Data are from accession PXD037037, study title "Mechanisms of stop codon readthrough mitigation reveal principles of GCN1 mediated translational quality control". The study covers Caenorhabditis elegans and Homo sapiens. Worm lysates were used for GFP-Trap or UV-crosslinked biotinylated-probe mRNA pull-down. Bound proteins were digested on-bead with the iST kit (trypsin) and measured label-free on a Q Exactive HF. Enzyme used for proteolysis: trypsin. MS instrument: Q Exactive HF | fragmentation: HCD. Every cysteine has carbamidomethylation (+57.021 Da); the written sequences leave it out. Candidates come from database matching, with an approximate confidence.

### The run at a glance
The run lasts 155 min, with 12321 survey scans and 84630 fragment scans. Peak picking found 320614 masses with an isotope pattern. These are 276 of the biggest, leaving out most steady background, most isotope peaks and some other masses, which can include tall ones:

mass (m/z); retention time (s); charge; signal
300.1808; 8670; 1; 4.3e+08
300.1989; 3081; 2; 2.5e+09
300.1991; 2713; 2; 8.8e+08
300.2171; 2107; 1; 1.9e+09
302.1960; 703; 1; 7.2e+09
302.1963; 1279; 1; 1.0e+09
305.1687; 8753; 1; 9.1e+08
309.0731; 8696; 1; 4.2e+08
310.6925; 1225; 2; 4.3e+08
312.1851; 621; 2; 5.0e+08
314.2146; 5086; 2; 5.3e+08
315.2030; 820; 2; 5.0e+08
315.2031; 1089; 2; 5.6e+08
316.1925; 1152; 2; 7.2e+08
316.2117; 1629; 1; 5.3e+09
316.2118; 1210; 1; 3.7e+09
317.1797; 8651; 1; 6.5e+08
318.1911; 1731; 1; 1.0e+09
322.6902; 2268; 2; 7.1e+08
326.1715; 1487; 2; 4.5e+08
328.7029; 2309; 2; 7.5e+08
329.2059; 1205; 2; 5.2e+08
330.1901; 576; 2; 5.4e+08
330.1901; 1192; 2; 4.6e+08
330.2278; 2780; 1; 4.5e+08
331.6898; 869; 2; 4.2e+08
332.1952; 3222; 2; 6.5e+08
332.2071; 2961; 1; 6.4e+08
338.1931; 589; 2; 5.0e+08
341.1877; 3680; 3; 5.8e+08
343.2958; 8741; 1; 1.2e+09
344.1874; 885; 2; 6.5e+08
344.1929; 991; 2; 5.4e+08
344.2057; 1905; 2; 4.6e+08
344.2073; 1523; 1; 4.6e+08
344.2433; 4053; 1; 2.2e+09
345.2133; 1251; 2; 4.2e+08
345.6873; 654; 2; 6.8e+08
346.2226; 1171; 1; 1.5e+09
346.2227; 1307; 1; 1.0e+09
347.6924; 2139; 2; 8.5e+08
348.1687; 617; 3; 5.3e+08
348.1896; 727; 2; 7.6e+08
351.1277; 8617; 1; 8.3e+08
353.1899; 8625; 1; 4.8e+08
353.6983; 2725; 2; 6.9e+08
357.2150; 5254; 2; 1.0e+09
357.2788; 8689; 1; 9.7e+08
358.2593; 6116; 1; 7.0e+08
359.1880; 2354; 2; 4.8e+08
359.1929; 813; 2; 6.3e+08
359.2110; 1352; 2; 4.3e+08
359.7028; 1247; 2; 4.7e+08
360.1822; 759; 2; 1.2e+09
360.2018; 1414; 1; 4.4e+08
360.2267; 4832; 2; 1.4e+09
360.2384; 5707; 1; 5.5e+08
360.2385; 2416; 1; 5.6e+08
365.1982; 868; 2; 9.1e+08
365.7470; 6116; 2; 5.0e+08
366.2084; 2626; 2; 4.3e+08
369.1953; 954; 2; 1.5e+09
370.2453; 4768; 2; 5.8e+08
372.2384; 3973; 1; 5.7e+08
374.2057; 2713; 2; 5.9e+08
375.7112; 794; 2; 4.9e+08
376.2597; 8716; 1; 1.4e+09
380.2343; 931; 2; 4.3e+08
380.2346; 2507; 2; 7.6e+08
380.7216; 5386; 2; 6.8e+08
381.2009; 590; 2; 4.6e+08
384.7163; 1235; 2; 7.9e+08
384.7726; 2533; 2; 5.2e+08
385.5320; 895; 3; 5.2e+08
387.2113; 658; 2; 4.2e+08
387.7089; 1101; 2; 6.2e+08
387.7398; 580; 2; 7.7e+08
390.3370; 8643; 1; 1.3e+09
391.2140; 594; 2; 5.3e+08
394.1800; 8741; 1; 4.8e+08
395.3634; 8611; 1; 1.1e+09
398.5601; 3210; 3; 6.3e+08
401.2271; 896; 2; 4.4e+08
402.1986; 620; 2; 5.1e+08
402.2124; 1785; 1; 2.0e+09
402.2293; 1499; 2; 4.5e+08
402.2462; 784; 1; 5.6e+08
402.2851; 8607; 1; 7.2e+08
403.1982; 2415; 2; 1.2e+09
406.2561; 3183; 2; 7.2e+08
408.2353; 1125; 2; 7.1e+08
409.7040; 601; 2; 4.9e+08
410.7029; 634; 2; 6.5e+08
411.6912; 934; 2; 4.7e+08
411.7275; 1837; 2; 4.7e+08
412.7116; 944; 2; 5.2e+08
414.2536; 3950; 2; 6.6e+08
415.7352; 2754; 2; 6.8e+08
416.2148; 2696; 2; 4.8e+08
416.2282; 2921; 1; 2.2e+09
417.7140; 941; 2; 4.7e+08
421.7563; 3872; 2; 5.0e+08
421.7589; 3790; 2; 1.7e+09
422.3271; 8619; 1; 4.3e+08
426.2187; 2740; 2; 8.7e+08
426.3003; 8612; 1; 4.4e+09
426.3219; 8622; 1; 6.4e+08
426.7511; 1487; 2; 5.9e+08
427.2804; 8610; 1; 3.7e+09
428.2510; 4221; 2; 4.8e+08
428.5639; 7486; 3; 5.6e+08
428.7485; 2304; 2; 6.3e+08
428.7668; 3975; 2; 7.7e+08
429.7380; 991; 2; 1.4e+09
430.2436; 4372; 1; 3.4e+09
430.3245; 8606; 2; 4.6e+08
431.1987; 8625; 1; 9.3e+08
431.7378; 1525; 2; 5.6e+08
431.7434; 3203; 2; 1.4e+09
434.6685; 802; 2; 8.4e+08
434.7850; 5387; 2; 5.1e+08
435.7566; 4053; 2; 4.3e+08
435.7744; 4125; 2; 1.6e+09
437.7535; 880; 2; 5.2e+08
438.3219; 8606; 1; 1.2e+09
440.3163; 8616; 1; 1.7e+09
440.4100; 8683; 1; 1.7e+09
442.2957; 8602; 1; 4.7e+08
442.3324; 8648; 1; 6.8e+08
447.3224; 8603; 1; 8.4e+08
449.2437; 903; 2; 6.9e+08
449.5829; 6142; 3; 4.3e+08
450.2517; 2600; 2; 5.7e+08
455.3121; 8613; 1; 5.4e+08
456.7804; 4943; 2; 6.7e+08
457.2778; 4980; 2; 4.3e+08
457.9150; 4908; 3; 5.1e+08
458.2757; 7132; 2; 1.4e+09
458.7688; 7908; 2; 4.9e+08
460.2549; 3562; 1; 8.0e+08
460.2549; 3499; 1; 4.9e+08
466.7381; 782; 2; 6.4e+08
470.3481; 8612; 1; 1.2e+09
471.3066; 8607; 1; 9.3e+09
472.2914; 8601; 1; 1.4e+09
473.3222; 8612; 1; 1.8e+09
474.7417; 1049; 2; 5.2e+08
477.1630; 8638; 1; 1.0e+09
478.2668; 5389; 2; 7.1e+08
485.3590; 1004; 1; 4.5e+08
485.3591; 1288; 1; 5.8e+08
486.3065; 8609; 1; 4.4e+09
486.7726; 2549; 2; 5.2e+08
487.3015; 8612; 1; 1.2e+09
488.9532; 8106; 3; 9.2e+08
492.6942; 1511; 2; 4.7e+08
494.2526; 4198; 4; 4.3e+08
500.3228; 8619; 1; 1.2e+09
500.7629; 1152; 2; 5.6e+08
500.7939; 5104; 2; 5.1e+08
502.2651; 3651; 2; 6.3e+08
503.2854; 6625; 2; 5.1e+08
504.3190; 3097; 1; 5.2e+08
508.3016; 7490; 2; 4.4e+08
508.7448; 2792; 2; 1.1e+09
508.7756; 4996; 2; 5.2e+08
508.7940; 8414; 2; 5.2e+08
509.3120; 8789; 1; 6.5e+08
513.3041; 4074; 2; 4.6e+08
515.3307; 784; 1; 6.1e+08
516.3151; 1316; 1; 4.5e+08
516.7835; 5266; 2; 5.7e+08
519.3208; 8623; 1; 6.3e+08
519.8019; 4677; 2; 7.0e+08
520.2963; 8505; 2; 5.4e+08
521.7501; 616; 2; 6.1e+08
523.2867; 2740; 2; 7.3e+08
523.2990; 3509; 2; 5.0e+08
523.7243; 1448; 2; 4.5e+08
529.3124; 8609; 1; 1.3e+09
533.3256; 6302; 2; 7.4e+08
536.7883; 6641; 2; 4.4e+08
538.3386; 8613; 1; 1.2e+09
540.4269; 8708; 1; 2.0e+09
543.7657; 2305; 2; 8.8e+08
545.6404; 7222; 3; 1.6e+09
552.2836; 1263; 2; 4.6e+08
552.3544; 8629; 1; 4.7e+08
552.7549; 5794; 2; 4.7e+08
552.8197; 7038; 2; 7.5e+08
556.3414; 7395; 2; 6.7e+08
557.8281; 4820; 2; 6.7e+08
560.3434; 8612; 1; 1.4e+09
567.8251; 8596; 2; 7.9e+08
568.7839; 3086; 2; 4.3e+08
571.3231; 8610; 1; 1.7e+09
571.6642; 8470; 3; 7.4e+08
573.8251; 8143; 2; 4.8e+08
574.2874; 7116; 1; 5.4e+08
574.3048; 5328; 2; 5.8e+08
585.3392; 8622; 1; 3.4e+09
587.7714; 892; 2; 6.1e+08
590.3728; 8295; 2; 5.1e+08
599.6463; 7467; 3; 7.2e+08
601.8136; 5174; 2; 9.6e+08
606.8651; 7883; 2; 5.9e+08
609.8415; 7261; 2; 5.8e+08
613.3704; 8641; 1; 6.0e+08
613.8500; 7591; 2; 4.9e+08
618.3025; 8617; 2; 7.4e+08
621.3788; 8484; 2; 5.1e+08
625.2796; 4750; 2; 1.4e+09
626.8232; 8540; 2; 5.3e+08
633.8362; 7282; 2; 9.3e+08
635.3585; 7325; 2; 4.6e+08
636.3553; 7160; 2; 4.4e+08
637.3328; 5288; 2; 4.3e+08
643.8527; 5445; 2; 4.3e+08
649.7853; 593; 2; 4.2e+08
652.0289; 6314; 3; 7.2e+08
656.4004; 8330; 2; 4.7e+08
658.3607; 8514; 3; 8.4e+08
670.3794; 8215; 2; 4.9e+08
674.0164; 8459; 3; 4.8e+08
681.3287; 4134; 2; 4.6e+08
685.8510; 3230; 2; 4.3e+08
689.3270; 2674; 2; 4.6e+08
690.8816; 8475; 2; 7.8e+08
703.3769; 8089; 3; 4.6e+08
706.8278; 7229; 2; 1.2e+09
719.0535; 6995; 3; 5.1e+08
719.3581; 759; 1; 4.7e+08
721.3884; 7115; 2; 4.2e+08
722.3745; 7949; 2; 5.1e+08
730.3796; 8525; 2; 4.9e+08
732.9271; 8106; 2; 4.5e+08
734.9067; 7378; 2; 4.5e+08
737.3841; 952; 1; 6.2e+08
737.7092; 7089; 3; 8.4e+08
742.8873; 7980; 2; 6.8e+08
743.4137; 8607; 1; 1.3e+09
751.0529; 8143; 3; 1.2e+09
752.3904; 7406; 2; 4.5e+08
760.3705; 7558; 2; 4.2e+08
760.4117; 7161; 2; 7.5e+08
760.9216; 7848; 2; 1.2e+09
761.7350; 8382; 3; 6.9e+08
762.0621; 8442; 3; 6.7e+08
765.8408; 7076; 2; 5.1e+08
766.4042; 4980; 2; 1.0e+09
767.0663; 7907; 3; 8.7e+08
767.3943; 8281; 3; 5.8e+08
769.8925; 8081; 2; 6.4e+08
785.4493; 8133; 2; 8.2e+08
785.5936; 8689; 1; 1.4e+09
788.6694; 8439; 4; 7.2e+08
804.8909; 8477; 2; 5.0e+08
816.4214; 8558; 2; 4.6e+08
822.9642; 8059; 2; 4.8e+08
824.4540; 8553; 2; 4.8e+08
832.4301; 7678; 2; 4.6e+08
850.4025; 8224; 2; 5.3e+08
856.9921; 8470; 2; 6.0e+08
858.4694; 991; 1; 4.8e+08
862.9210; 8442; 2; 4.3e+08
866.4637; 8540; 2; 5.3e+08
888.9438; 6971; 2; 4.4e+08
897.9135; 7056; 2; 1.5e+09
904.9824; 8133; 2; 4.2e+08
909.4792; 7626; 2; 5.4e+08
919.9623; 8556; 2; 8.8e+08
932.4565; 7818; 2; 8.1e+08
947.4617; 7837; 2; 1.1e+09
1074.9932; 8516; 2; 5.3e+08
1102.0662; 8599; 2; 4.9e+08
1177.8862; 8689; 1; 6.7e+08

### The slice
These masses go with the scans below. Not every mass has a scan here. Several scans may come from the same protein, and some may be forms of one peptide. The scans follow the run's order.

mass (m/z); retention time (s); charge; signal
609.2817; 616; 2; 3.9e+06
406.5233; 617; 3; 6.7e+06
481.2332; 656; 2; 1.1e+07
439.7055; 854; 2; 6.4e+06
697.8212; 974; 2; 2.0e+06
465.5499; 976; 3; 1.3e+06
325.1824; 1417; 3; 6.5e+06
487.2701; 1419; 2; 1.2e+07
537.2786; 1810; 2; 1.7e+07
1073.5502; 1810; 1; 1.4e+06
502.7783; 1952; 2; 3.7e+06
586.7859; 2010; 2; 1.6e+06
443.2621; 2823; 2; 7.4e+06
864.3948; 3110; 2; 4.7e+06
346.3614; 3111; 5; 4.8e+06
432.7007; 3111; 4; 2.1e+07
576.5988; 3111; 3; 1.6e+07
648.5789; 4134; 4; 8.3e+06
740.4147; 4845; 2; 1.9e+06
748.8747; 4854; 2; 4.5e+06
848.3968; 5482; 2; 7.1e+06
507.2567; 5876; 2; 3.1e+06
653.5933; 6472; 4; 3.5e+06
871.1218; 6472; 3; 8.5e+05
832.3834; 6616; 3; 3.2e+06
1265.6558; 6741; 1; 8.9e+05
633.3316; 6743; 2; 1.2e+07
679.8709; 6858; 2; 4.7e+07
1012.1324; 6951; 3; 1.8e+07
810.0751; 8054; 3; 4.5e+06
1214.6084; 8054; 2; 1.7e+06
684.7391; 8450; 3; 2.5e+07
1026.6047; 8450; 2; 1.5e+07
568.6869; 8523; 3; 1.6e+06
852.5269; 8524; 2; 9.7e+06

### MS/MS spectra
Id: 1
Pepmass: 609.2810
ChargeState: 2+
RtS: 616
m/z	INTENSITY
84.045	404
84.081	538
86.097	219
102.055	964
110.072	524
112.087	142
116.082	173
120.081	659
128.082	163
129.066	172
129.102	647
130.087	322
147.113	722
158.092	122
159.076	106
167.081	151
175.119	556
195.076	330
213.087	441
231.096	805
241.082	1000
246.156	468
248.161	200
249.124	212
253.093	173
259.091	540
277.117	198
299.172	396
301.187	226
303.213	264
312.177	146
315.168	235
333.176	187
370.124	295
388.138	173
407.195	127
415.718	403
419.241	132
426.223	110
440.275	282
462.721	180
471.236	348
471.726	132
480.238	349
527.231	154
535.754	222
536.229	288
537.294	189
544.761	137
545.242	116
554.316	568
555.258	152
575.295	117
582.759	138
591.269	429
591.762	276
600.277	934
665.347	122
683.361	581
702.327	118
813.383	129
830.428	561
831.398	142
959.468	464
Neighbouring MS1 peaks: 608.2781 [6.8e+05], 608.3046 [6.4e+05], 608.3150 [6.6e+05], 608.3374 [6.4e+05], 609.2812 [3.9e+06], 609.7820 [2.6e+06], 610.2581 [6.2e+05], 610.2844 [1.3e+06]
Sequence: EEEFENHRK (high)
Fragment assignments: 84.045 immonium E-H2O | 84.081 immonium K-NH3 | 102.055 a1 | 110.072 immonium H | 112.087 immonium R-NH3 | 120.081 immonium F | 129.102 y1-H2O | 130.087 y1-NH3 | 147.113 y1 | 231.096 a2 | 241.082 b2-H2O | 249.124 int(EF-CO) | 259.091 b2 | 277.117 int(EF) | 303.213 y2 | 333.176 y5-H2O++ | 370.124 b3-H2O | 388.138 b3 | 415.718 y6++ | 440.275 y3 | 471.236 y7-H2O++ | 471.726 y7-NH3++ | 480.238 y7++ | 527.231 b8-H2O++ | 535.754 y8-H2O++ | 536.229 b8++ | 537.294 y4-NH3 | 544.761 y8++ | 554.316 y4 | 600.277 prec-H2O++ | 665.347 y5-H2O | 683.361 y5 | 830.428 y6 | 959.468 y7

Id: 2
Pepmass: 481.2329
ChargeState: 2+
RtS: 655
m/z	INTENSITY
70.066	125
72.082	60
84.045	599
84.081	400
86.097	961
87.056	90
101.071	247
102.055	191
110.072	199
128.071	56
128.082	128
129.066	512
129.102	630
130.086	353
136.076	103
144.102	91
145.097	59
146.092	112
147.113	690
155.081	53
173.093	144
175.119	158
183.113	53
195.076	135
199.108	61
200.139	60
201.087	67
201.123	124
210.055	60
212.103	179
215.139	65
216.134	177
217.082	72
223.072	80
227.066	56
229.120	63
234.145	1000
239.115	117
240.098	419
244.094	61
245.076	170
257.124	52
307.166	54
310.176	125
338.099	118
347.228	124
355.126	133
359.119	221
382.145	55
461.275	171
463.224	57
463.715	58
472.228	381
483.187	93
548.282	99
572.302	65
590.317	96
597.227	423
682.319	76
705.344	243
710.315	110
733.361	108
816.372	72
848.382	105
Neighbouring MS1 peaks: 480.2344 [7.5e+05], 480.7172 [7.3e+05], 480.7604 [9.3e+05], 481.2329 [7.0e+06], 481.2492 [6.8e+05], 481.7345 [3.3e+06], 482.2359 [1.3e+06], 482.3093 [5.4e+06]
Sequence: QQDENISK (high)
Fragment assignments: 84.045 immonium E-H2O | 84.081 immonium K-NH3 | 86.097 immonium L/I | 87.056 immonium N | 101.071 a1 | 102.055 immonium E | 129.102 y1-H2O | 130.086 y1-NH3 | 147.113 y1 | 183.113 int(IS-H2O) | 201.123 int(IS) | 216.134 y2-H2O | 217.082 int(DE-CO) | 227.066 int(DE-H2O) | 234.145 y2 | 239.115 b2-H2O | 240.098 b2-NH3 | 244.094 int(QD) | 245.076 int(DE) | 257.124 b2 | 347.228 y3 | 355.126 b3-NH3 | 359.119 int(DEN) | 461.275 y4 | 472.228 prec-H2O++ | 483.187 b4-H2O | 572.302 y5-H2O | 590.317 y5 | 597.227 b5-H2O | 705.344 y6 | 710.315 b6-H2O | 816.372 y7-NH3

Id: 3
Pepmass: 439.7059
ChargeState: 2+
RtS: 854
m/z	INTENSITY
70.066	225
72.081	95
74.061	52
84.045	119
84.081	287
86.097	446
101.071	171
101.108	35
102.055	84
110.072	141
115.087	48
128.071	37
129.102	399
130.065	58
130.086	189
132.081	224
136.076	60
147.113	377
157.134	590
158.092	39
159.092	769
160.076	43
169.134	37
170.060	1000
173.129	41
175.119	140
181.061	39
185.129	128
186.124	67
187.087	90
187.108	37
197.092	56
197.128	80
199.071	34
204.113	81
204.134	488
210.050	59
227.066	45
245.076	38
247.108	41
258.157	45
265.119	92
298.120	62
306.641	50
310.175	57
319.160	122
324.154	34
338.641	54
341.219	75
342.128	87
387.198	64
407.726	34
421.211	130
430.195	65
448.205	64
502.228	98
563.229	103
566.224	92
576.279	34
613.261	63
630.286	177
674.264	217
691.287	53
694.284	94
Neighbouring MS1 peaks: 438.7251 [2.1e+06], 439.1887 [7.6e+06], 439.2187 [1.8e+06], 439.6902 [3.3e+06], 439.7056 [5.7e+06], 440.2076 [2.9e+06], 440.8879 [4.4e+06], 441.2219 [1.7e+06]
Sequence: ALQDEM(+15.99)R (very low)
Fragment assignments: 84.045 immonium E-H2O | 86.097 immonium L/I | 101.071 immonium Q | 102.055 immonium E | 157.134 a2 | 158.092 y1-NH3 | 175.119 y1 | 185.129 b2 | 258.157 y2-CH4SO | 338.641 y5-H2O++ | 387.198 y3-CH4SO | 502.228 y4-CH4SO | 566.224 y4 | 630.286 y5-CH4SO | 694.284 y5

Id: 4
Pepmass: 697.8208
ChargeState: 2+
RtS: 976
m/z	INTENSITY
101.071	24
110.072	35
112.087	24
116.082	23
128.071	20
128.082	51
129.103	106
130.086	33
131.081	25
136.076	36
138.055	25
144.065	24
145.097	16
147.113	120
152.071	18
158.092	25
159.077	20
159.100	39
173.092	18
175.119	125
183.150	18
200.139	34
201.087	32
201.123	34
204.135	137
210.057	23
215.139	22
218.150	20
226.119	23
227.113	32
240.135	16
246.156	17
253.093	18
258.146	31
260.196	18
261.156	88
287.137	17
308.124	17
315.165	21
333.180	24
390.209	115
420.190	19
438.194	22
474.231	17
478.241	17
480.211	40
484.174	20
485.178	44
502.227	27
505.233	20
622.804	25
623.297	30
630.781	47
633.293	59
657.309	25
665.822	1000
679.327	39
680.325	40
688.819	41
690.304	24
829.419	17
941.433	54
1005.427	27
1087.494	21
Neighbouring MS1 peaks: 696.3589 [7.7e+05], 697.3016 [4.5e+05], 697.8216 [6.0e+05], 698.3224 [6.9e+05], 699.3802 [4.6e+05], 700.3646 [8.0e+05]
Sequence: SREEM(+15.99)LQDQSR (fairly high)
Fragment assignments: 101.071 immonium Q | 112.087 immonium R-NH3 | 158.092 y1-NH3 | 175.119 y1 | 227.113 b2-NH3 | 390.209 y3 | 474.231 a4 | 502.227 b4 | 505.233 y4 | 633.293 y5 | 665.822 prec-CH4SO++ | 688.819 prec-H2O++ | 829.419 y7-CH4SO | 941.433 b8-CH4SO | 1005.427 b8 | 1087.494 y9-CH4SO

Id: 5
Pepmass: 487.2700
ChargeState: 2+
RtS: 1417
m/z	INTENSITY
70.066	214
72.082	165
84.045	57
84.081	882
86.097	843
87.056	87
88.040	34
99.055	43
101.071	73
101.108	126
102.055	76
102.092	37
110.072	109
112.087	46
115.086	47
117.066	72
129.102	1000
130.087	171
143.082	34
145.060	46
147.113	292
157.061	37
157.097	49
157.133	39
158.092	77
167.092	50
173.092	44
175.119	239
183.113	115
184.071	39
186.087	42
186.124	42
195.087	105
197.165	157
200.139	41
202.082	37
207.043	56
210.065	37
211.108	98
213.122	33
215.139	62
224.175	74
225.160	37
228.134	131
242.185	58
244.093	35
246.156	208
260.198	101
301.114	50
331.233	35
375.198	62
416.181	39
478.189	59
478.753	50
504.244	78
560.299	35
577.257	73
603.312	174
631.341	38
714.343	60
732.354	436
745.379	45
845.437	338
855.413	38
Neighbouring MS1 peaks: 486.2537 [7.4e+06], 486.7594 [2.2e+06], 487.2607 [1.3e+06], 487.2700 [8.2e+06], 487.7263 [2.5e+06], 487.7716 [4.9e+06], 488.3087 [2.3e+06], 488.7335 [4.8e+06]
Sequence: KLEVEEAR (high)
Fragment assignments: 72.082 immonium V | 84.045 immonium E-H2O | 84.081 immonium K-NH3 | 86.097 immonium L/I | 101.108 a1 | 102.055 immonium E | 112.087 immonium R-NH3 | 158.092 y1-NH3 | 175.119 y1 | 224.175 b2-H2O | 225.160 b2-NH3 | 242.185 b2 | 246.156 y2 | 375.198 y3 | 478.753 prec-NH3++ | 504.244 y4 | 603.312 y5 | 714.343 y6-H2O | 732.354 y6 | 845.437 y7

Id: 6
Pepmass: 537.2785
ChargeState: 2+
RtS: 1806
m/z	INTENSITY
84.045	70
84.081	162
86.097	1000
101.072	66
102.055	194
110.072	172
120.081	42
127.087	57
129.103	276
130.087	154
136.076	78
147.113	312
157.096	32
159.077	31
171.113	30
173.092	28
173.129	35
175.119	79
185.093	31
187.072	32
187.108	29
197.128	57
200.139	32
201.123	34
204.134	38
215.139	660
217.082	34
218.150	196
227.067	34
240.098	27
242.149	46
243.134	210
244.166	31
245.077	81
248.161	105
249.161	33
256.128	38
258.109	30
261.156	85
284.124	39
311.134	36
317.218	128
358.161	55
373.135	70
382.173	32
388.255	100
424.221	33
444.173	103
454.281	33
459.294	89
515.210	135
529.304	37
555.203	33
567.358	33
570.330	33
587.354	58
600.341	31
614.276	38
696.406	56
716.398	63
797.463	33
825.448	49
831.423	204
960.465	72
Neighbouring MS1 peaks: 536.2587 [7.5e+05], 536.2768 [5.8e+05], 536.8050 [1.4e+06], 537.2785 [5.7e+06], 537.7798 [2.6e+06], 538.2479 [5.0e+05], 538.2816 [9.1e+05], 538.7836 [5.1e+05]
Sequence: LEDEQAAVAK (high)
Fragment assignments: 84.045 immonium E-H2O | 84.081 immonium K-NH3 | 86.097 immonium L/I | 101.072 immonium Q | 102.055 immonium E | 129.103 y1-H2O | 130.087 y1-NH3 | 147.113 y1 | 171.113 int(AV) | 200.139 y2-H2O | 201.123 y2-NH3 | 215.139 a2 | 217.082 int(ED-CO) | 218.150 y2 | 227.067 int(ED-H2O) | 240.098 int(EQ-H2O) | 242.149 int(AAV) | 243.134 b2 | 245.077 int(ED) | 258.109 int(EQ) | 317.218 y3 | 358.161 b3 | 373.135 int(DEQ) | 388.255 y4 | 444.173 int(DEQA) | 459.294 y5 | 570.330 y6-NH3 | 587.354 y6 | 716.398 y7 | 831.423 y8 | 960.465 y9
Apparently also in the isolation window: RSPILEETK, charge 2, m/z 536.80; its peaks: 248.161 y2 | 454.281 b4 | 567.358 b5 | 696.406 b6 | 825.448 b7

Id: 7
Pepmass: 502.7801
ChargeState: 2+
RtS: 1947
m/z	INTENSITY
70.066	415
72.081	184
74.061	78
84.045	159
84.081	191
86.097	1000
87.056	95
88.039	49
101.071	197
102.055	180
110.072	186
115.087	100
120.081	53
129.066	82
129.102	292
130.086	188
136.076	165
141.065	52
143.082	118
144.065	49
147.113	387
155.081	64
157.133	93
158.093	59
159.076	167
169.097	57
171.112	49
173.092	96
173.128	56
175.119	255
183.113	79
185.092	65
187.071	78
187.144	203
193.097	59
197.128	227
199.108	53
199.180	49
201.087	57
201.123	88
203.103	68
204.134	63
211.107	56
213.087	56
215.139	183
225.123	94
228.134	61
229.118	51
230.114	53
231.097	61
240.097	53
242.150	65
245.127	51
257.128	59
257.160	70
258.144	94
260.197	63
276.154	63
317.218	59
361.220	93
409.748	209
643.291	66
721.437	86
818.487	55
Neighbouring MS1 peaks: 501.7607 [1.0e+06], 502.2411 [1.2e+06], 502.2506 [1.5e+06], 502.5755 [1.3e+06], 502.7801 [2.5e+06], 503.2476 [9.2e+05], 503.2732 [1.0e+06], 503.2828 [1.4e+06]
Sequence: DAPPHVLQK (fairly high)
Fragment assignments: 70.066 immonium P | 72.081 immonium V | 84.045 immonium Q-NH3 | 84.081 immonium K-NH3 | 86.097 immonium L/I | 88.039 a1 | 101.071 immonium Q | 110.072 immonium H | 129.102 y1-H2O | 130.086 y1-NH3 | 147.113 y1 | 159.076 a2 | 169.097 int(AP) | 187.071 b2 | 242.150 int(LQ) | 257.160 y2-H2O | 258.144 y2-NH3 | 361.220 y6++ | 409.748 y7++ | 721.437 y6 | 818.487 y7

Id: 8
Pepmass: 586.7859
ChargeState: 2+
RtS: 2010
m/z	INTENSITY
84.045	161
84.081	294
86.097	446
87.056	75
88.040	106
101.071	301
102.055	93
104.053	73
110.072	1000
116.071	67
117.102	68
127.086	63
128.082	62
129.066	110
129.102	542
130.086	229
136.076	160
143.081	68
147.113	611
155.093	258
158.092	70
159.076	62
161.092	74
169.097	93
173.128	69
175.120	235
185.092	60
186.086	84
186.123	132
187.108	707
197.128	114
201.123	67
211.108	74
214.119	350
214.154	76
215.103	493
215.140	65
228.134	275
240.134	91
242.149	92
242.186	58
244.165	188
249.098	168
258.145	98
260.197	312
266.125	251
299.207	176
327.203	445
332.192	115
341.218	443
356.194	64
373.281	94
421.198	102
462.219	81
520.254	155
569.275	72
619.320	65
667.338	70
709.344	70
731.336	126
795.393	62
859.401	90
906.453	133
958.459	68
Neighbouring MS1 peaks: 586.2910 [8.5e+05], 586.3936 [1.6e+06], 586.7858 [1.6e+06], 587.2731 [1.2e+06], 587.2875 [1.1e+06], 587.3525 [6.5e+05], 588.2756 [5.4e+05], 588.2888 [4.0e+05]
Sequence: DVVQEM(+15.99)NPPK (high)
Fragment assignments: 84.045 immonium E-H2O | 84.081 immonium K-NH3 | 87.056 immonium N | 88.040 a1 | 101.071 immonium Q | 102.055 immonium E | 104.053 immonium M | 129.102 y1-H2O | 130.086 y1-NH3 | 147.113 y1 | 187.108 a2 | 215.103 b2 | 244.165 y2 | 327.203 int(VVQ) | 341.218 y3 | 421.198 y7-H2O++ | 667.338 y6-CH4SO | 731.336 y6 | 859.401 y7 | 958.459 y8

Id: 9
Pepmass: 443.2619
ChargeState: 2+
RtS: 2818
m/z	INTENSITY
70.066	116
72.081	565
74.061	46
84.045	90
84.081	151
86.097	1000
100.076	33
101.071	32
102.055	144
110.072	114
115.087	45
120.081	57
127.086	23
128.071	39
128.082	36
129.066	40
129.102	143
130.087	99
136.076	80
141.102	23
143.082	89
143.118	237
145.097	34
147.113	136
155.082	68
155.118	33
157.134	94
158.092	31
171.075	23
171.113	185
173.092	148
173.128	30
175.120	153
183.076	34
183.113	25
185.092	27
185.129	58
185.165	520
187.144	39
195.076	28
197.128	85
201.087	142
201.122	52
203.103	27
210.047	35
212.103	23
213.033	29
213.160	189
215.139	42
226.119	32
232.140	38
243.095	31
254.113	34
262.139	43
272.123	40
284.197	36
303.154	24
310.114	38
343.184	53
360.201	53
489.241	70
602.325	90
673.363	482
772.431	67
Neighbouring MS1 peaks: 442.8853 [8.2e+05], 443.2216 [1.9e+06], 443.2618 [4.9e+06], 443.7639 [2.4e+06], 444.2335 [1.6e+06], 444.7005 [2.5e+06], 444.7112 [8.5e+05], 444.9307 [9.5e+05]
Sequence: IVALENAR (high)
Fragment assignments: 72.081 immonium V | 84.045 immonium E-H2O | 86.097 immonium L/I | 102.055 immonium E | 143.118 int(VA-CO) | 157.134 int(AL-CO) | 158.092 y1-NH3 | 171.113 int(VA) | 175.120 y1 | 185.129 int(AL) | 185.165 a2 | 213.160 b2 | 284.197 b3 | 360.201 y3 | 489.241 y4 | 602.325 y5 | 673.363 y6 | 772.431 y7

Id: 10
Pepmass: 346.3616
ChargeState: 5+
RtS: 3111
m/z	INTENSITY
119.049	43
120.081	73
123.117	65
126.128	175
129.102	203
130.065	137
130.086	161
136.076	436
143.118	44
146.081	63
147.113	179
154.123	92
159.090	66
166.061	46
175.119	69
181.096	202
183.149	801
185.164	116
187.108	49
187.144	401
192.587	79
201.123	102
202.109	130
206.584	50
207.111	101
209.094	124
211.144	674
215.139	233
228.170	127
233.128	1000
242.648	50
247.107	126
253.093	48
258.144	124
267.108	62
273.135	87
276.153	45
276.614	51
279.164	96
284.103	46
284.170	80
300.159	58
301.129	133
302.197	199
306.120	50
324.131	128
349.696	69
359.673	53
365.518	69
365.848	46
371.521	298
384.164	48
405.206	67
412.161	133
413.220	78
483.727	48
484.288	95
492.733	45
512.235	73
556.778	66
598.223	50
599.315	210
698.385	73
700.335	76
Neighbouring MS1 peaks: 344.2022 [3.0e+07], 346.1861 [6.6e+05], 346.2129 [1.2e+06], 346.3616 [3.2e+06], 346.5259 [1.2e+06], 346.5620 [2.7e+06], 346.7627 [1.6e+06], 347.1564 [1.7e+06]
Sequence: EYHADIREWDHEK (fairly high)
Fragment assignments: 129.102 y1-H2O | 130.086 y1-NH3 | 136.076 immonium Y | 147.113 y1 | 159.090 immonium W | 206.584 b3-H2O++ | 207.111 y3++ | 258.144 y2-H2O | 276.153 y2 | 371.521 y8+++ | 412.161 b3-H2O | 556.778 y8++ | 598.223 b5-H2O

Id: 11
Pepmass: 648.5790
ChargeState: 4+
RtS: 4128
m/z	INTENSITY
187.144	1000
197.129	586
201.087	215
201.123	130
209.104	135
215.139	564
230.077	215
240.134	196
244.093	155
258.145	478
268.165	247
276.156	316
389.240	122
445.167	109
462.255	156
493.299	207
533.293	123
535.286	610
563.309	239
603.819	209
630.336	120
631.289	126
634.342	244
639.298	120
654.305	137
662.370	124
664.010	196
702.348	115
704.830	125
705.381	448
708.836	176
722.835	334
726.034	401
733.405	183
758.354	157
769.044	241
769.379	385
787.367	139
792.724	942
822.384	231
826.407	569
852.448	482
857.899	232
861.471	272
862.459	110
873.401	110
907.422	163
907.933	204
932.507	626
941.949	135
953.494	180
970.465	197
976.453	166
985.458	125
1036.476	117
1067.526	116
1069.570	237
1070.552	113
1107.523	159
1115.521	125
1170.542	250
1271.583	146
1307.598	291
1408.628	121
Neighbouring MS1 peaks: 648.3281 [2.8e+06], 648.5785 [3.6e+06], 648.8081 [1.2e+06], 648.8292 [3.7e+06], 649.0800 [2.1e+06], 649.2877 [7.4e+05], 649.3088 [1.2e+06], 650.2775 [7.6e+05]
Sequence: LTAEADANRLEAEHHAQAVSSLEK selected as M+1 (high)
Fragment assignments: 187.144 a2 | 197.129 b2-H2O | 201.087 int(AE) | 201.123 int(SL) | 209.104 int(HA) | 215.139 b2 | 258.145 y2-H2O | 268.165 b3-H2O | 276.156 y2 | 389.240 y3 | 535.286 y10++ | 563.309 y5 | 603.819 y11++ | 654.305 b7-H2O | 662.370 y6 | 664.010 y18+++ | 702.348 y19+++ | 726.034 y20+++ | 733.405 y7 | 769.044 y21+++ | 769.379 y21+++ 13C | 792.724 y22+++ | 826.407 y23+++ | 861.471 y8 | 932.507 y9 | 1069.570 y10

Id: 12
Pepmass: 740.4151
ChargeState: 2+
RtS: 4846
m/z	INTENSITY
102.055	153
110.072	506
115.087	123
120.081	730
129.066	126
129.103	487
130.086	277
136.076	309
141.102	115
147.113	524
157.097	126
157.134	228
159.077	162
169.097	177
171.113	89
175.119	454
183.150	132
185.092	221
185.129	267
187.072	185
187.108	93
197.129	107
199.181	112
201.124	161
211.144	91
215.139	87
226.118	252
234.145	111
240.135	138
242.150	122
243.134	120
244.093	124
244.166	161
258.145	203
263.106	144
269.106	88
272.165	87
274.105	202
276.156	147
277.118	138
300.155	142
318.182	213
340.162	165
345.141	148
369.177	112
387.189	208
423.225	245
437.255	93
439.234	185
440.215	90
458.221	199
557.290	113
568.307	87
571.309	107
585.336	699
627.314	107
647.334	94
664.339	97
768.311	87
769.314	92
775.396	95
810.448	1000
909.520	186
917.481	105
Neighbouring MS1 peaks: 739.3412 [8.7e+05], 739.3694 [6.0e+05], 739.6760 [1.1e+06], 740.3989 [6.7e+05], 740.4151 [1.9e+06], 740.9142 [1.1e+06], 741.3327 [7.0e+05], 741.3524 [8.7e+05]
Sequence: IASGELVPQPNQVK (high)
Fragment assignments: 102.055 immonium E | 129.103 y1-H2O | 130.086 y1-NH3 | 147.113 y1 | 157.134 a2 | 185.129 b2 | 244.166 a3 | 274.105 int(SGE) | 300.155 int(GEL) | 340.162 int(QPN) | 345.141 int(ASGE) | 387.189 int(SGEL) | 440.215 b5-H2O | 458.221 b5 | 568.307 y5-NH3 | 571.309 b6 | 585.336 y5 | 664.339 int(PQPNQV) | 810.448 y7 | 909.520 y8

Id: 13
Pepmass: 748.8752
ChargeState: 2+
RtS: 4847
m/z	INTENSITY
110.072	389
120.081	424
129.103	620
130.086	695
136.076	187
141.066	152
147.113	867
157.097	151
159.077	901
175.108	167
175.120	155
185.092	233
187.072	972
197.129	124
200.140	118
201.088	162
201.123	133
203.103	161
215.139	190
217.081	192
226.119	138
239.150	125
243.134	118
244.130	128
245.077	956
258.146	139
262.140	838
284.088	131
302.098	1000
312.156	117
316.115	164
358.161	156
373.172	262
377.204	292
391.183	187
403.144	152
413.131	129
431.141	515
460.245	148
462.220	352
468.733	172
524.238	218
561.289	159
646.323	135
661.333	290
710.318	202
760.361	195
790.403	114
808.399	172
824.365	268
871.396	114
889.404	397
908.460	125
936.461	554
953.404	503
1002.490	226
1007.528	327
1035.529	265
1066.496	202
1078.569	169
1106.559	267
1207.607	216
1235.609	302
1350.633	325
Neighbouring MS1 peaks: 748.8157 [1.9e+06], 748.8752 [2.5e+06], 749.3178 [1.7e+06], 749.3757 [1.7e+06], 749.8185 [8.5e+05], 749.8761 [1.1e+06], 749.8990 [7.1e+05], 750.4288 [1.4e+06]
Sequence: VREFEFQVAEDK (high)
Fragment assignments: 120.081 immonium F | 129.103 y1-H2O | 130.086 y1-NH3 | 147.113 y1 | 239.150 b2-NH3 | 244.130 y2-H2O | 262.140 y2 | 316.115 int(AED) | 373.172 y3-H2O | 391.183 y3 | 462.220 y4 | 468.733 b7++ | 561.289 y5 | 661.333 b5 | 808.399 b6 | 908.460 a7 | 936.461 b7 | 1007.528 a8 | 1035.529 b8 | 1078.569 a9 | 1106.559 b9 | 1207.607 a10 | 1235.609 b10 | 1350.633 b11
Apparently also in the isolation window: DADEIENWM(+15.99)TEK, charge 2, m/z 748.82; its peaks: 187.072 b2 | 302.098 b3 | 377.204 y3 | 431.141 b4 | 524.238 y4 | 710.318 y5 | 824.365 y6 | 953.404 y7 | 1066.496 y8

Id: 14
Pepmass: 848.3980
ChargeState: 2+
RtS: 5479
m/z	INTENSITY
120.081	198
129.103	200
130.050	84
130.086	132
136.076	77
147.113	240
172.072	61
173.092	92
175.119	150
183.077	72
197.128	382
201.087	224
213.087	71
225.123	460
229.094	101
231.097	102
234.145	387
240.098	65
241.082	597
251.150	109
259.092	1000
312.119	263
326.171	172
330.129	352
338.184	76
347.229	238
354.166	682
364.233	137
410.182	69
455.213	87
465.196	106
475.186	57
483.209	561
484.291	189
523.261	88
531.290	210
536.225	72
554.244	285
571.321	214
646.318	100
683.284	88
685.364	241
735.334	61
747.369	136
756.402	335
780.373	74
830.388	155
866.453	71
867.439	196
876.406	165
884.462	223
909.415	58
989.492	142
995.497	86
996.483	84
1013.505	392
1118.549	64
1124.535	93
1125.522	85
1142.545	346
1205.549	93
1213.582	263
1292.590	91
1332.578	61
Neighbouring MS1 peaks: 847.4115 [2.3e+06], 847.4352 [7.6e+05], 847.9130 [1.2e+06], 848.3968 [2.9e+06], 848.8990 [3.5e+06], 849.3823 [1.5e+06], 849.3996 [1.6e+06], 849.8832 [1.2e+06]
Sequence: (-17.03)-QLEEAEEQANSHLSK (high)
Fragment assignments: 129.103 y1-H2O | 130.086 y1-NH3 | 147.113 y1 | 173.092 int(EA-CO) | 183.077 int(EA-H2O) | 197.128 a2 | 201.087 int(EA) | 225.123 b2 | 231.097 int(EE-CO) | 234.145 y2 | 241.082 int(EE-H2O) | 251.150 int(HL) | 259.092 int(EE) | 312.119 int(EEA-H2O) | 326.171 a3 | 330.129 int(EEA) | 338.184 int(SHL) | 347.229 y3 | 354.166 b3 | 410.182 int(ANSH) | 455.213 a4 | 465.196 b4-H2O | 483.209 b4 | 484.291 y4 | 554.244 b5 | 571.321 y5 | 683.284 b6 | 685.364 y6 | 756.402 y7 | 866.453 y8-H2O | 867.439 y8-NH3 | 884.462 y8 | 995.497 y9-H2O | 996.483 y9-NH3 | 1013.505 y9 | 1124.535 y10-H2O | 1125.522 y10-NH3 | 1142.545 y10 | 1213.582 y11

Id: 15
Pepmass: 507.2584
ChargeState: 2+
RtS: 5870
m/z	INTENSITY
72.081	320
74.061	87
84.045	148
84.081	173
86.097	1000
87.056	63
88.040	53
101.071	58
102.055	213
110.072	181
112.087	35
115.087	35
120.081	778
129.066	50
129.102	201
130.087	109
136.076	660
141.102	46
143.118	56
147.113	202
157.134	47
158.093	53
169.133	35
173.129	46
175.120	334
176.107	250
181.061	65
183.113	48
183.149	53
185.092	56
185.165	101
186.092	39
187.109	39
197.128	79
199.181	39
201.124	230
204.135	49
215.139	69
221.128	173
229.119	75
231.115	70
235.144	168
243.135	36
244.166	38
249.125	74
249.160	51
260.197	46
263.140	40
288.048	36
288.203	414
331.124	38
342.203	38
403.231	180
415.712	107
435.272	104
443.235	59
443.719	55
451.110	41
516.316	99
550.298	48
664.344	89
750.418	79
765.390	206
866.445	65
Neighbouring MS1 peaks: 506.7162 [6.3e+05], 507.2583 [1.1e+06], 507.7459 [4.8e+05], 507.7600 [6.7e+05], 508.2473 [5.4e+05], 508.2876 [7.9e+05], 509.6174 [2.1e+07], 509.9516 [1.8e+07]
Sequence: FTTNDLFR (high)
Fragment assignments: 74.061 immonium T | 86.097 immonium L/I | 87.056 immonium N | 88.040 immonium D | 112.087 immonium R-NH3 | 120.081 immonium F | 158.093 y1-NH3 | 175.120 y1 | 221.128 a2 | 231.115 b2-H2O | 249.125 b2 | 331.124 int(TND) | 435.272 y3 | 550.298 y4 | 664.344 y5 | 765.390 y6 | 866.445 y7

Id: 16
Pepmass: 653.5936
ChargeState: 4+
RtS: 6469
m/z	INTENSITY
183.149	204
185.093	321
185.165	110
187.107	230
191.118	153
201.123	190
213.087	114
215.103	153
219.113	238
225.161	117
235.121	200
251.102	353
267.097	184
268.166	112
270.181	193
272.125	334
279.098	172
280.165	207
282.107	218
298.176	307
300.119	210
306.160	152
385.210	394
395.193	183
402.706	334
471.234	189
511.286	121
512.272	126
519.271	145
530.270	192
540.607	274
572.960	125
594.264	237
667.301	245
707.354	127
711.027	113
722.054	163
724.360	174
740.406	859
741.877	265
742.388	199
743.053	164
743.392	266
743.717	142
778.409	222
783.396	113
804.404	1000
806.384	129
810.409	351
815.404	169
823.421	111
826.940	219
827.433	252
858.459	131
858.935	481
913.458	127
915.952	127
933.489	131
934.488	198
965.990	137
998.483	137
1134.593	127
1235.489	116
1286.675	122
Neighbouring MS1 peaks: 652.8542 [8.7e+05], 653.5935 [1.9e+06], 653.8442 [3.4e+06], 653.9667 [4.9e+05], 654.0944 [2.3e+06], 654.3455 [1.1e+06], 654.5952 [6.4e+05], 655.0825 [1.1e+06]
Sequence: LGVDPSLVNPHGGAVSIGHPIGM(+15.99)SGAR (fairly high)
Fragment assignments: 268.166 int(PIG) | 270.181 b3 | 272.125 int(GVD) | 280.165 int(PSL-H2O) | 282.107 int(DPS-H2O) | 298.176 int(PSL) | 300.119 int(DPS) | 385.210 b4 | 402.706 y8++ | 471.234 y9++ | 511.286 int(PSLVN) | 519.271 int(PHGGAV) | 530.270 y6-CH4SO | 540.607 y17+++ | 572.960 y18+++ | 594.264 y6 | 707.354 y7 | 740.406 y8-CH4SO | 741.877 y16++ | 742.388 b16-NH3++ | 743.053 y23+++ | 743.392 y23+++ 13C | 778.409 y17-CH4SO++ | 804.404 y8 | 810.409 y17++ | 826.940 b18-H2O++ | 827.433 b18-NH3++ | 858.935 y18++ | 915.952 y19++ | 934.488 y10-CH4SO | 998.483 y10

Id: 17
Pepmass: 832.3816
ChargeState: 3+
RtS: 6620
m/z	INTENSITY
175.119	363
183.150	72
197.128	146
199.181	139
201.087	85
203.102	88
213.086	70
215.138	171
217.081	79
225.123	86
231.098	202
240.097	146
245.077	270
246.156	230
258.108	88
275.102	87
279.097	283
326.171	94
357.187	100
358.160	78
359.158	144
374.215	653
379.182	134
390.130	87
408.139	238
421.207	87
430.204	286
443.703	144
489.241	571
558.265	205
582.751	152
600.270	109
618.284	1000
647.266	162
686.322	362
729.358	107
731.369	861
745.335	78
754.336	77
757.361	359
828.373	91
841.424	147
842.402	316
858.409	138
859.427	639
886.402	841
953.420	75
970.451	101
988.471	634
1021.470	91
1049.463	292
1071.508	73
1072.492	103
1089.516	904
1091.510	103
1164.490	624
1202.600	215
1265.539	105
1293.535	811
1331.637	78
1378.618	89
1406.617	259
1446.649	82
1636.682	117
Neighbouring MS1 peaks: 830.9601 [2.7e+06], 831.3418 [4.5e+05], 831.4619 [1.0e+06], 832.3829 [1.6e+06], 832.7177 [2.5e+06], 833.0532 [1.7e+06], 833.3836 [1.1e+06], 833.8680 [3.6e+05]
Sequence: SRADQQAEYDELTEQLEDQAR (high)
Fragment assignments: 175.119 y1 | 197.128 int(LT-H2O) | 201.087 int(AE) | 203.102 int(TE-CO) | 213.086 int(TE-H2O) | 215.138 int(LT) | 217.081 int(DE-CO) | 231.098 int(TE) | 240.097 int(EQ-H2O) | 245.077 int(DE) | 246.156 y2 | 258.108 int(EQ) | 279.097 int(YD) | 357.187 y3-NH3 | 358.160 int(DEL) | 359.158 int(TEQ) | 374.215 y3 | 379.182 b7++ | 390.130 int(EYD-H2O) | 408.139 int(EYD) | 421.207 y7-H2O++ | 430.204 b4 | 443.703 b8++ | 489.241 y4 | 558.265 b5 | 582.751 b10++ | 600.270 y5-H2O | 618.284 y5 | 647.266 b11++ | 686.322 b6 | 729.358 a7 | 731.369 y6 | 745.335 b13-H2O++ | 754.336 b13++ | 757.361 b7 | 841.424 y7-H2O | 842.402 y7-NH3 | 858.409 a8 | 859.427 y7 | 886.402 b8 | 970.451 y8-H2O | 988.471 y8 | 1021.470 a9 | 1049.463 b9 | 1071.508 y9-H2O | 1072.492 y9-NH3 | 1089.516 y9 | 1164.490 b10 | 1202.600 y10 | 1265.539 a11 | 1293.535 b11 | 1331.637 y11 | 1378.618 a12 | 1406.617 b12

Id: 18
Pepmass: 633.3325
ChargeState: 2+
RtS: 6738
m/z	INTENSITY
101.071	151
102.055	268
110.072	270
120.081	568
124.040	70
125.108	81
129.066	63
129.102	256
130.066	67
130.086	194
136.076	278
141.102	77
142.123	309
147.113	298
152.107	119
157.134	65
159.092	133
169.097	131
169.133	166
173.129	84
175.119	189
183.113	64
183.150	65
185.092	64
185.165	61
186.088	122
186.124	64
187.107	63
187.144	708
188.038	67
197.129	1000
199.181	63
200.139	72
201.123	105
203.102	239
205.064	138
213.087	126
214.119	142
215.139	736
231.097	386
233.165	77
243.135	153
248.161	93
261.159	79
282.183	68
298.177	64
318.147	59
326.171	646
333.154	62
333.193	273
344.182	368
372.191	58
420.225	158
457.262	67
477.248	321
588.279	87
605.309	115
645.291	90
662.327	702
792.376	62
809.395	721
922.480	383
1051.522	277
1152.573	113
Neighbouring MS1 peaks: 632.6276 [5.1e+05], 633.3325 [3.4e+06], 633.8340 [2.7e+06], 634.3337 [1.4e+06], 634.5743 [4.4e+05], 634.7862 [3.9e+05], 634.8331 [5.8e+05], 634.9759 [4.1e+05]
Sequence: LTELFGQGSWK (high)
Fragment assignments: 101.071 immonium Q | 102.055 immonium E | 120.081 immonium F | 129.102 y1-H2O | 130.086 y1-NH3 | 147.113 y1 | 159.092 immonium W | 186.088 int(GQ) | 187.144 a2 | 197.129 b2-H2O | 203.102 int(TE-CO) | 213.087 int(TE-H2O) | 215.139 b2 | 231.097 int(TE) | 233.165 int(LF-CO) | 243.135 int(EL) | 261.159 int(LF) | 326.171 b3-H2O | 333.154 int(FGQ) | 333.193 y2 | 344.182 b3 | 420.225 y3 | 457.262 b4 | 477.248 y4 | 588.279 y5-NH3 | 605.309 y5 | 662.327 y6 | 792.376 y7-NH3 | 809.395 y7 | 922.480 y8 | 1051.522 y9 | 1152.573 y10

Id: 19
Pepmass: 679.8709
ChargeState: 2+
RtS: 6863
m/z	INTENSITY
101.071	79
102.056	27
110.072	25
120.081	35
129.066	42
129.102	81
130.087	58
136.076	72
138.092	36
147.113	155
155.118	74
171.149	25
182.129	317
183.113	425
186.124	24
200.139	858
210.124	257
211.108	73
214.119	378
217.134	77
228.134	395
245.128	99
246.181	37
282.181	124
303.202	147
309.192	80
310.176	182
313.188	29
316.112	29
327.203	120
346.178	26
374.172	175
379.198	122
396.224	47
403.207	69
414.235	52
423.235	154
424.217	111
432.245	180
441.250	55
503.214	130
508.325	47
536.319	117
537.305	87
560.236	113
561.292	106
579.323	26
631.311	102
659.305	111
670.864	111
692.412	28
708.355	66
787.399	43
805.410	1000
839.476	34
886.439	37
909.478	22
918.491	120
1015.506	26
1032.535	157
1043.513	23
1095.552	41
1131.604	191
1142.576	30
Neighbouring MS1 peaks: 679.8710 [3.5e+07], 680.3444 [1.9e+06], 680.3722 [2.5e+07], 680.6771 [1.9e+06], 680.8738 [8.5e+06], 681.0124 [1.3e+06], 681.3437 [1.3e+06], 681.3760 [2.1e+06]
Sequence: QVVNIPFEEGVK (high)
Fragment assignments: 101.071 a1 | 102.056 immonium E | 120.081 immonium F | 129.102 y1-H2O | 130.087 y1-NH3 | 147.113 y1 | 186.124 int(VN-CO) | 200.139 a2 | 210.124 b2-H2O | 211.108 b2-NH3 | 214.119 int(VN) | 217.134 int(PF-CO) | 228.134 b2 | 245.128 int(PF) | 246.181 y2 | 303.202 y3 | 309.192 b3-H2O | 310.176 b3-NH3 | 313.188 int(VVN) | 316.112 int(EEG) | 327.203 b3 | 374.172 int(PFE) | 403.207 y7++ | 414.235 y4-H2O | 423.235 b4-H2O | 424.217 b4-NH3 | 432.245 y4 | 441.250 b4 | 503.214 int(PFEE) | 536.319 b5-H2O | 537.305 b5-NH3 | 560.236 int(PFEEG) | 561.292 y5 | 659.305 int(PFEEGV) | 670.864 prec-H2O++ | 708.355 y6 | 787.399 y7-H2O | 805.410 y7 | 909.478 b8-H2O | 918.491 y8 | 1015.506 y9-NH3 | 1032.535 y9 | 1095.552 b10-H2O | 1131.604 y10

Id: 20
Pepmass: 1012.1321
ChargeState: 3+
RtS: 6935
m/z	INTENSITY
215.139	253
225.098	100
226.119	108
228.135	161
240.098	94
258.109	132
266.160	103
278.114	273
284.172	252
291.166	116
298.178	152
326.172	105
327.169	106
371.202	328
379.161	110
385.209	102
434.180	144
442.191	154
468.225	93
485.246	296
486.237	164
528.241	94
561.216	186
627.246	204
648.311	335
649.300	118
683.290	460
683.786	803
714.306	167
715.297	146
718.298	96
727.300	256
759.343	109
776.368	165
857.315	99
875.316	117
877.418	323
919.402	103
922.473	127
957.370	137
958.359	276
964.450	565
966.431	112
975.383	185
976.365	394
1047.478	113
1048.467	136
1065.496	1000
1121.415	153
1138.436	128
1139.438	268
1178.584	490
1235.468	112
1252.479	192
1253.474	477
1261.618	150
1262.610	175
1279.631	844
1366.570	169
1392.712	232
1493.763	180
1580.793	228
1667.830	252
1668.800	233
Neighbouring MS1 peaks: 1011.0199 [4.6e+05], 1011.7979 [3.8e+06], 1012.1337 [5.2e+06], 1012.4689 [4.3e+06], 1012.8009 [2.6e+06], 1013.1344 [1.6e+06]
Sequence: none found

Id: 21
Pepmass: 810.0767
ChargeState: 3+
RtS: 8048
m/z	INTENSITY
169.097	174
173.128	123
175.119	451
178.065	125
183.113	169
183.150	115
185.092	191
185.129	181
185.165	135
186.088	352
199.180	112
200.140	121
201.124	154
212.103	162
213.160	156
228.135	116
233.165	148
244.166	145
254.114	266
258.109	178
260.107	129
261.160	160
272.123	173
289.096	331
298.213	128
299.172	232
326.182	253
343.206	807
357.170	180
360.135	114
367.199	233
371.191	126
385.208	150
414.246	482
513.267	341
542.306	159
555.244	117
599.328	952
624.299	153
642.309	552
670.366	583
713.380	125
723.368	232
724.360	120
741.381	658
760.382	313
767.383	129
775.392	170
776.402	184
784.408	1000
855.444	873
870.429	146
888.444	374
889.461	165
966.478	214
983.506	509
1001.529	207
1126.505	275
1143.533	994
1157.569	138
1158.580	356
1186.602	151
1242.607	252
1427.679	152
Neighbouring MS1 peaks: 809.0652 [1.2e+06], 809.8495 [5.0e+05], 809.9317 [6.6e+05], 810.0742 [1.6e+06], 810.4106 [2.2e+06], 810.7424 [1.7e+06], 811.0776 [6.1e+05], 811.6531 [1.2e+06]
Sequence: PSSIQEVFLGQVCQANAGQAPAR (high)
Fragment assignments: 169.097 int(AP) | 173.128 int(SI-CO) | 175.119 y1 | 183.113 int(SI-H2O) | 185.092 b2 | 186.088 int(GQ) | 200.140 int(QV-CO) | 201.124 int(SI) | 228.135 int(QV) | 233.165 int(FL-CO) | 254.114 b3-H2O | 258.109 int(QE) | 260.107 int(VC) | 261.160 int(FL) | 272.123 b3 | 289.096 int(CQ) | 299.172 int(LGQ) | 326.182 y3-NH3 | 343.206 y3 | 360.135 int(CQA) | 367.199 b4-H2O | 371.191 int(IQE) | 385.208 b4 | 414.246 y4 | 513.267 b5 | 542.306 y5 | 599.328 y6 | 624.299 b6-H2O | 642.309 b6 | 670.366 y7 | 713.380 a7 | 723.368 b7-H2O | 724.360 b7-NH3 | 741.381 b7 | 767.383 y8-NH3 | 784.408 y8 | 855.444 y9 | 870.429 b8-H2O | 888.444 b8 | 966.478 y10-NH3 | 983.506 y10 | 1001.529 b9 | 1126.505 y11-NH3 | 1143.533 y11 | 1157.569 y22-NH3++ | 1186.602 b11 | 1242.607 y12 | 1427.679 y14

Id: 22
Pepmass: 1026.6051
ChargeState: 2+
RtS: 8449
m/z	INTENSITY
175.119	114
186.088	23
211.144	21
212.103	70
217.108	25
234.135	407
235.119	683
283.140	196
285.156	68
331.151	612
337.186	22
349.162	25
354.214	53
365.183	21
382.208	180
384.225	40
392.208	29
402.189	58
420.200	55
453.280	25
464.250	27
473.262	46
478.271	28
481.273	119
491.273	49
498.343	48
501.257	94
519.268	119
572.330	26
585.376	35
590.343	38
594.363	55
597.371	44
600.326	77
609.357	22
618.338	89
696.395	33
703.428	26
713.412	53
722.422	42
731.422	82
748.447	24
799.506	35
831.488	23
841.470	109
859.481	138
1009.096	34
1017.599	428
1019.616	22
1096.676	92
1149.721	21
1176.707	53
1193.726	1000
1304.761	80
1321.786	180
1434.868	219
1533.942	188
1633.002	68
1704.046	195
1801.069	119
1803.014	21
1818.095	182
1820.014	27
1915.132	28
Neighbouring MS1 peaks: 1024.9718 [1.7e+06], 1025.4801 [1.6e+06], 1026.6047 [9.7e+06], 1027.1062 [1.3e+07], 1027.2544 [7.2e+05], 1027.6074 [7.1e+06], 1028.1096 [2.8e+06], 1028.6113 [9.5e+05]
Sequence: HPNAVVLQPPTVTISPLIR (high)
Fragment assignments: 175.119 y1 | 186.088 int(NA) | 211.144 int(PL) | 212.103 int(PN) | 217.108 b2-H2O | 235.119 b2 | 283.140 int(PNA) | 285.156 int(NAV) | 331.151 b3-H2O | 349.162 b3 | 382.208 int(PNAV) | 384.225 int(NAVV) | 392.208 a4 | 402.189 b4-H2O | 420.200 b4 | 491.273 a5 | 498.343 y4 | 501.257 b5-H2O | 519.268 b5 | 585.376 y5 | 590.343 a6 | 594.363 int(PNAVVL) | 597.371 y11++ | 600.326 b6-H2O | 618.338 b6 | 703.428 a7 | 713.412 b7-H2O | 731.422 b7 | 799.506 y7 | 831.488 a8 | 841.470 b8-H2O | 859.481 b8 | 1017.599 prec-H2O++ | 1096.676 y10 | 1176.707 y11-NH3 | 1193.726 y11 | 1304.761 y12-NH3 | 1321.786 y12 | 1434.868 y13 | 1533.942 y14 | 1633.002 y15 | 1704.046 y16 | 1801.069 y17-NH3 | 1818.095 y17 | 1915.132 y18

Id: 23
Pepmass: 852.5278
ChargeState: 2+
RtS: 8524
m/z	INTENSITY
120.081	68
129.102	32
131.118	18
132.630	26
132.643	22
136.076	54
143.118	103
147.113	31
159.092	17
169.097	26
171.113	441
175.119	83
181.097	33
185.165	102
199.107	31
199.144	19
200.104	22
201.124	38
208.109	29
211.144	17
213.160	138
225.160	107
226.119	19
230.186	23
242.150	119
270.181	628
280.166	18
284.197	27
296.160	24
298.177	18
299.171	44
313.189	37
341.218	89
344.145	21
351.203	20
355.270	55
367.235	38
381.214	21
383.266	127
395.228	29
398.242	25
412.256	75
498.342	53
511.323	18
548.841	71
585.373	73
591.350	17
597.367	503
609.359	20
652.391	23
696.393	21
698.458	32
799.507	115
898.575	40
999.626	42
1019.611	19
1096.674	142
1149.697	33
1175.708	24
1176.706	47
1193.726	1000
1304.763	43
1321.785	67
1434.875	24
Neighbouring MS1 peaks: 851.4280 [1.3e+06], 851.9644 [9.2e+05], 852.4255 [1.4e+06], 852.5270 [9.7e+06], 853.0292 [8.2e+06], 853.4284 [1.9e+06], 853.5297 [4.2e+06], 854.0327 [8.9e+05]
Compared with scan 22, the neutral mass is about 348.15 Da lighter. Recurring here: that scan's y4, y5, y7, y10, y11, y11++, y12 and y13. Shifted by that mass: scan 22's b5 to 171.113 (b2 here), b6 to 270.181 (b3 here), b7 to 383.266 (b4 here), b8 to 511.323 (b5 here).
Sequence: AVVLQPPTVTISPLIR (high)
Fragment assignments: 143.118 a2 | 171.113 b2 | 175.119 y1 | 181.097 int(PT-H2O) | 185.165 int(VL-CO) | 199.107 int(PT) | 199.144 int(VV) | 201.124 int(TV) | 211.144 int(PL) | 213.160 int(VL) | 226.119 int(QP) | 242.150 int(LQ) | 270.181 b3 | 280.166 int(PTV-H2O) | 296.160 int(PPT) | 298.177 int(PTV) | 341.218 int(VLQ) | 355.270 a4 | 383.266 b4 | 395.228 int(PPTV) | 498.342 y4 | 511.323 b5 | 548.841 y10++ | 585.373 y5 | 591.350 b6-NH3 | 597.367 y11++ | 609.359 int(PPTVTI) | 652.391 y12-H2O++ | 698.458 y6 | 799.507 y7 | 898.575 y8 | 999.626 y9 | 1096.674 y10 | 1175.708 y11-H2O | 1176.706 y11-NH3 | 1193.726 y11 | 1304.763 y12-NH3 | 1321.785 y12 | 1434.875 y13

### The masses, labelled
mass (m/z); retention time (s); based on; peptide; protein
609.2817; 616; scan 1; EEEFENHRK; myo-2
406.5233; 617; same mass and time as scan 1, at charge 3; EEEFENHRK; myo-2
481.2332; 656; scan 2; QQDENISK; myo-2
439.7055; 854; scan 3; ALQDEM(+15.99)R (only a guess); myo-2, if the peptide is right
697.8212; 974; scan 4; SREEM(+15.99)LQDQSR; myo-2
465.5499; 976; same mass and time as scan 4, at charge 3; SREEM(+15.99)LQDQSR; myo-2
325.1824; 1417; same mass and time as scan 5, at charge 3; KLEVEEAR; myo-2
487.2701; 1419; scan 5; KLEVEEAR; myo-2
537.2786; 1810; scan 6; LEDEQAAVAK; myo-2
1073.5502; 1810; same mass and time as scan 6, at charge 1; LEDEQAAVAK; myo-2
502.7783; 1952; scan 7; DAPPHVLQK; eelo-2
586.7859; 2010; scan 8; DVVQEM(+15.99)NPPK; myo-2
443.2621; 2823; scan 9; IVALENAR; myo-2
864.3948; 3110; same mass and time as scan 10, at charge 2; EYHADIREWDHEK; ATP synthase F(0) complex subunit e, mitochondrial (Q21732)
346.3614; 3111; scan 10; EYHADIREWDHEK; ATP synthase F(0) complex subunit e, mitochondrial (Q21732)
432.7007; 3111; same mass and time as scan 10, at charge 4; EYHADIREWDHEK; ATP synthase F(0) complex subunit e, mitochondrial (Q21732)
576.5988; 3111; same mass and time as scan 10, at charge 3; EYHADIREWDHEK; ATP synthase F(0) complex subunit e, mitochondrial (Q21732)
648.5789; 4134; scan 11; LTAEADANRLEAEHHAQAVSSLEK selected as M+1; myo-2
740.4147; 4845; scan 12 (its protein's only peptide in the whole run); IASGELVPQPNQVK; Partner of Y14 and mago (Q22615) (rests on one peptide)
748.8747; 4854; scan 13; VREFEFQVAEDK; myo-2
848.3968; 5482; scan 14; (-17.03)-QLEEAEEQANSHLSK; myo-2
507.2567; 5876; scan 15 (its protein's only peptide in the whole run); FTTNDLFR; pir-2 (rests on one peptide)
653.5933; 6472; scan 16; LGVDPSLVNPHGGAVSIGHPIGM(+15.99)SGAR; kat-1
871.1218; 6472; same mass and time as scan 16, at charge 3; LGVDPSLVNPHGGAVSIGHPIGM(+15.99)SGAR; kat-1
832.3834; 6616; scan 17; SRADQQAEYDELTEQLEDQAR; myo-2
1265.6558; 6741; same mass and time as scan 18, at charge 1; LTELFGQGSWK; sph-1
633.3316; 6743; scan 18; LTELFGQGSWK; sph-1
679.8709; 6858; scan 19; QVVNIPFEEGVK; ATP synthase F(0) complex subunit e, mitochondrial (Q21732)
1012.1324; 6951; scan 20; unknown; -
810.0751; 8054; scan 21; PSSIQEVFLGQVCQANAGQAPAR; kat-1
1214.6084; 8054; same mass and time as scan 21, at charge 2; PSSIQEVFLGQVCQANAGQAPAR; kat-1
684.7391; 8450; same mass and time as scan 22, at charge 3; HPNAVVLQPPTVTISPLIR; ATP synthase F(0) complex subunit e, mitochondrial (Q21732)
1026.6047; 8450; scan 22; HPNAVVLQPPTVTISPLIR; ATP synthase F(0) complex subunit e, mitochondrial (Q21732)
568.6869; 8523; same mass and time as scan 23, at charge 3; AVVLQPPTVTISPLIR; ATP synthase F(0) complex subunit e, mitochondrial (Q21732)
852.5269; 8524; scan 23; AVVLQPPTVTISPLIR; ATP synthase F(0) complex subunit e, mitochondrial (Q21732)

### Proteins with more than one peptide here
- Scans 1, 2, 4, 5, 6, 8, 9, 11, 13, 14 and 17: 11 peptides of Myosin-2 (myo-2, P12845). These scans cover residues 15-25, 70-79, 941-948, 1000-1007, 1110-1119, 1151-1171, 1427-1434, 1437-1460, 1596-1604, 1863-1874 and 1897-1911 of its 1947 residues. Scan 3 may belong here too.
- Scans 10, 19, 22 and 23: 4 peptides of ATP synthase F(0) complex subunit e, mitochondrial (CELE_R04F11.2, Q21732). These scans cover residues 7-25, 48-60 and 85-96 of its 107 residues.
- Scans 16 and 21: 2 peptides of Acetyl-CoA acetyltransferase homolog, mitochondrial (kat-1, Q22100). These scans cover residues 65-87 and 347-373 of its 407 residues.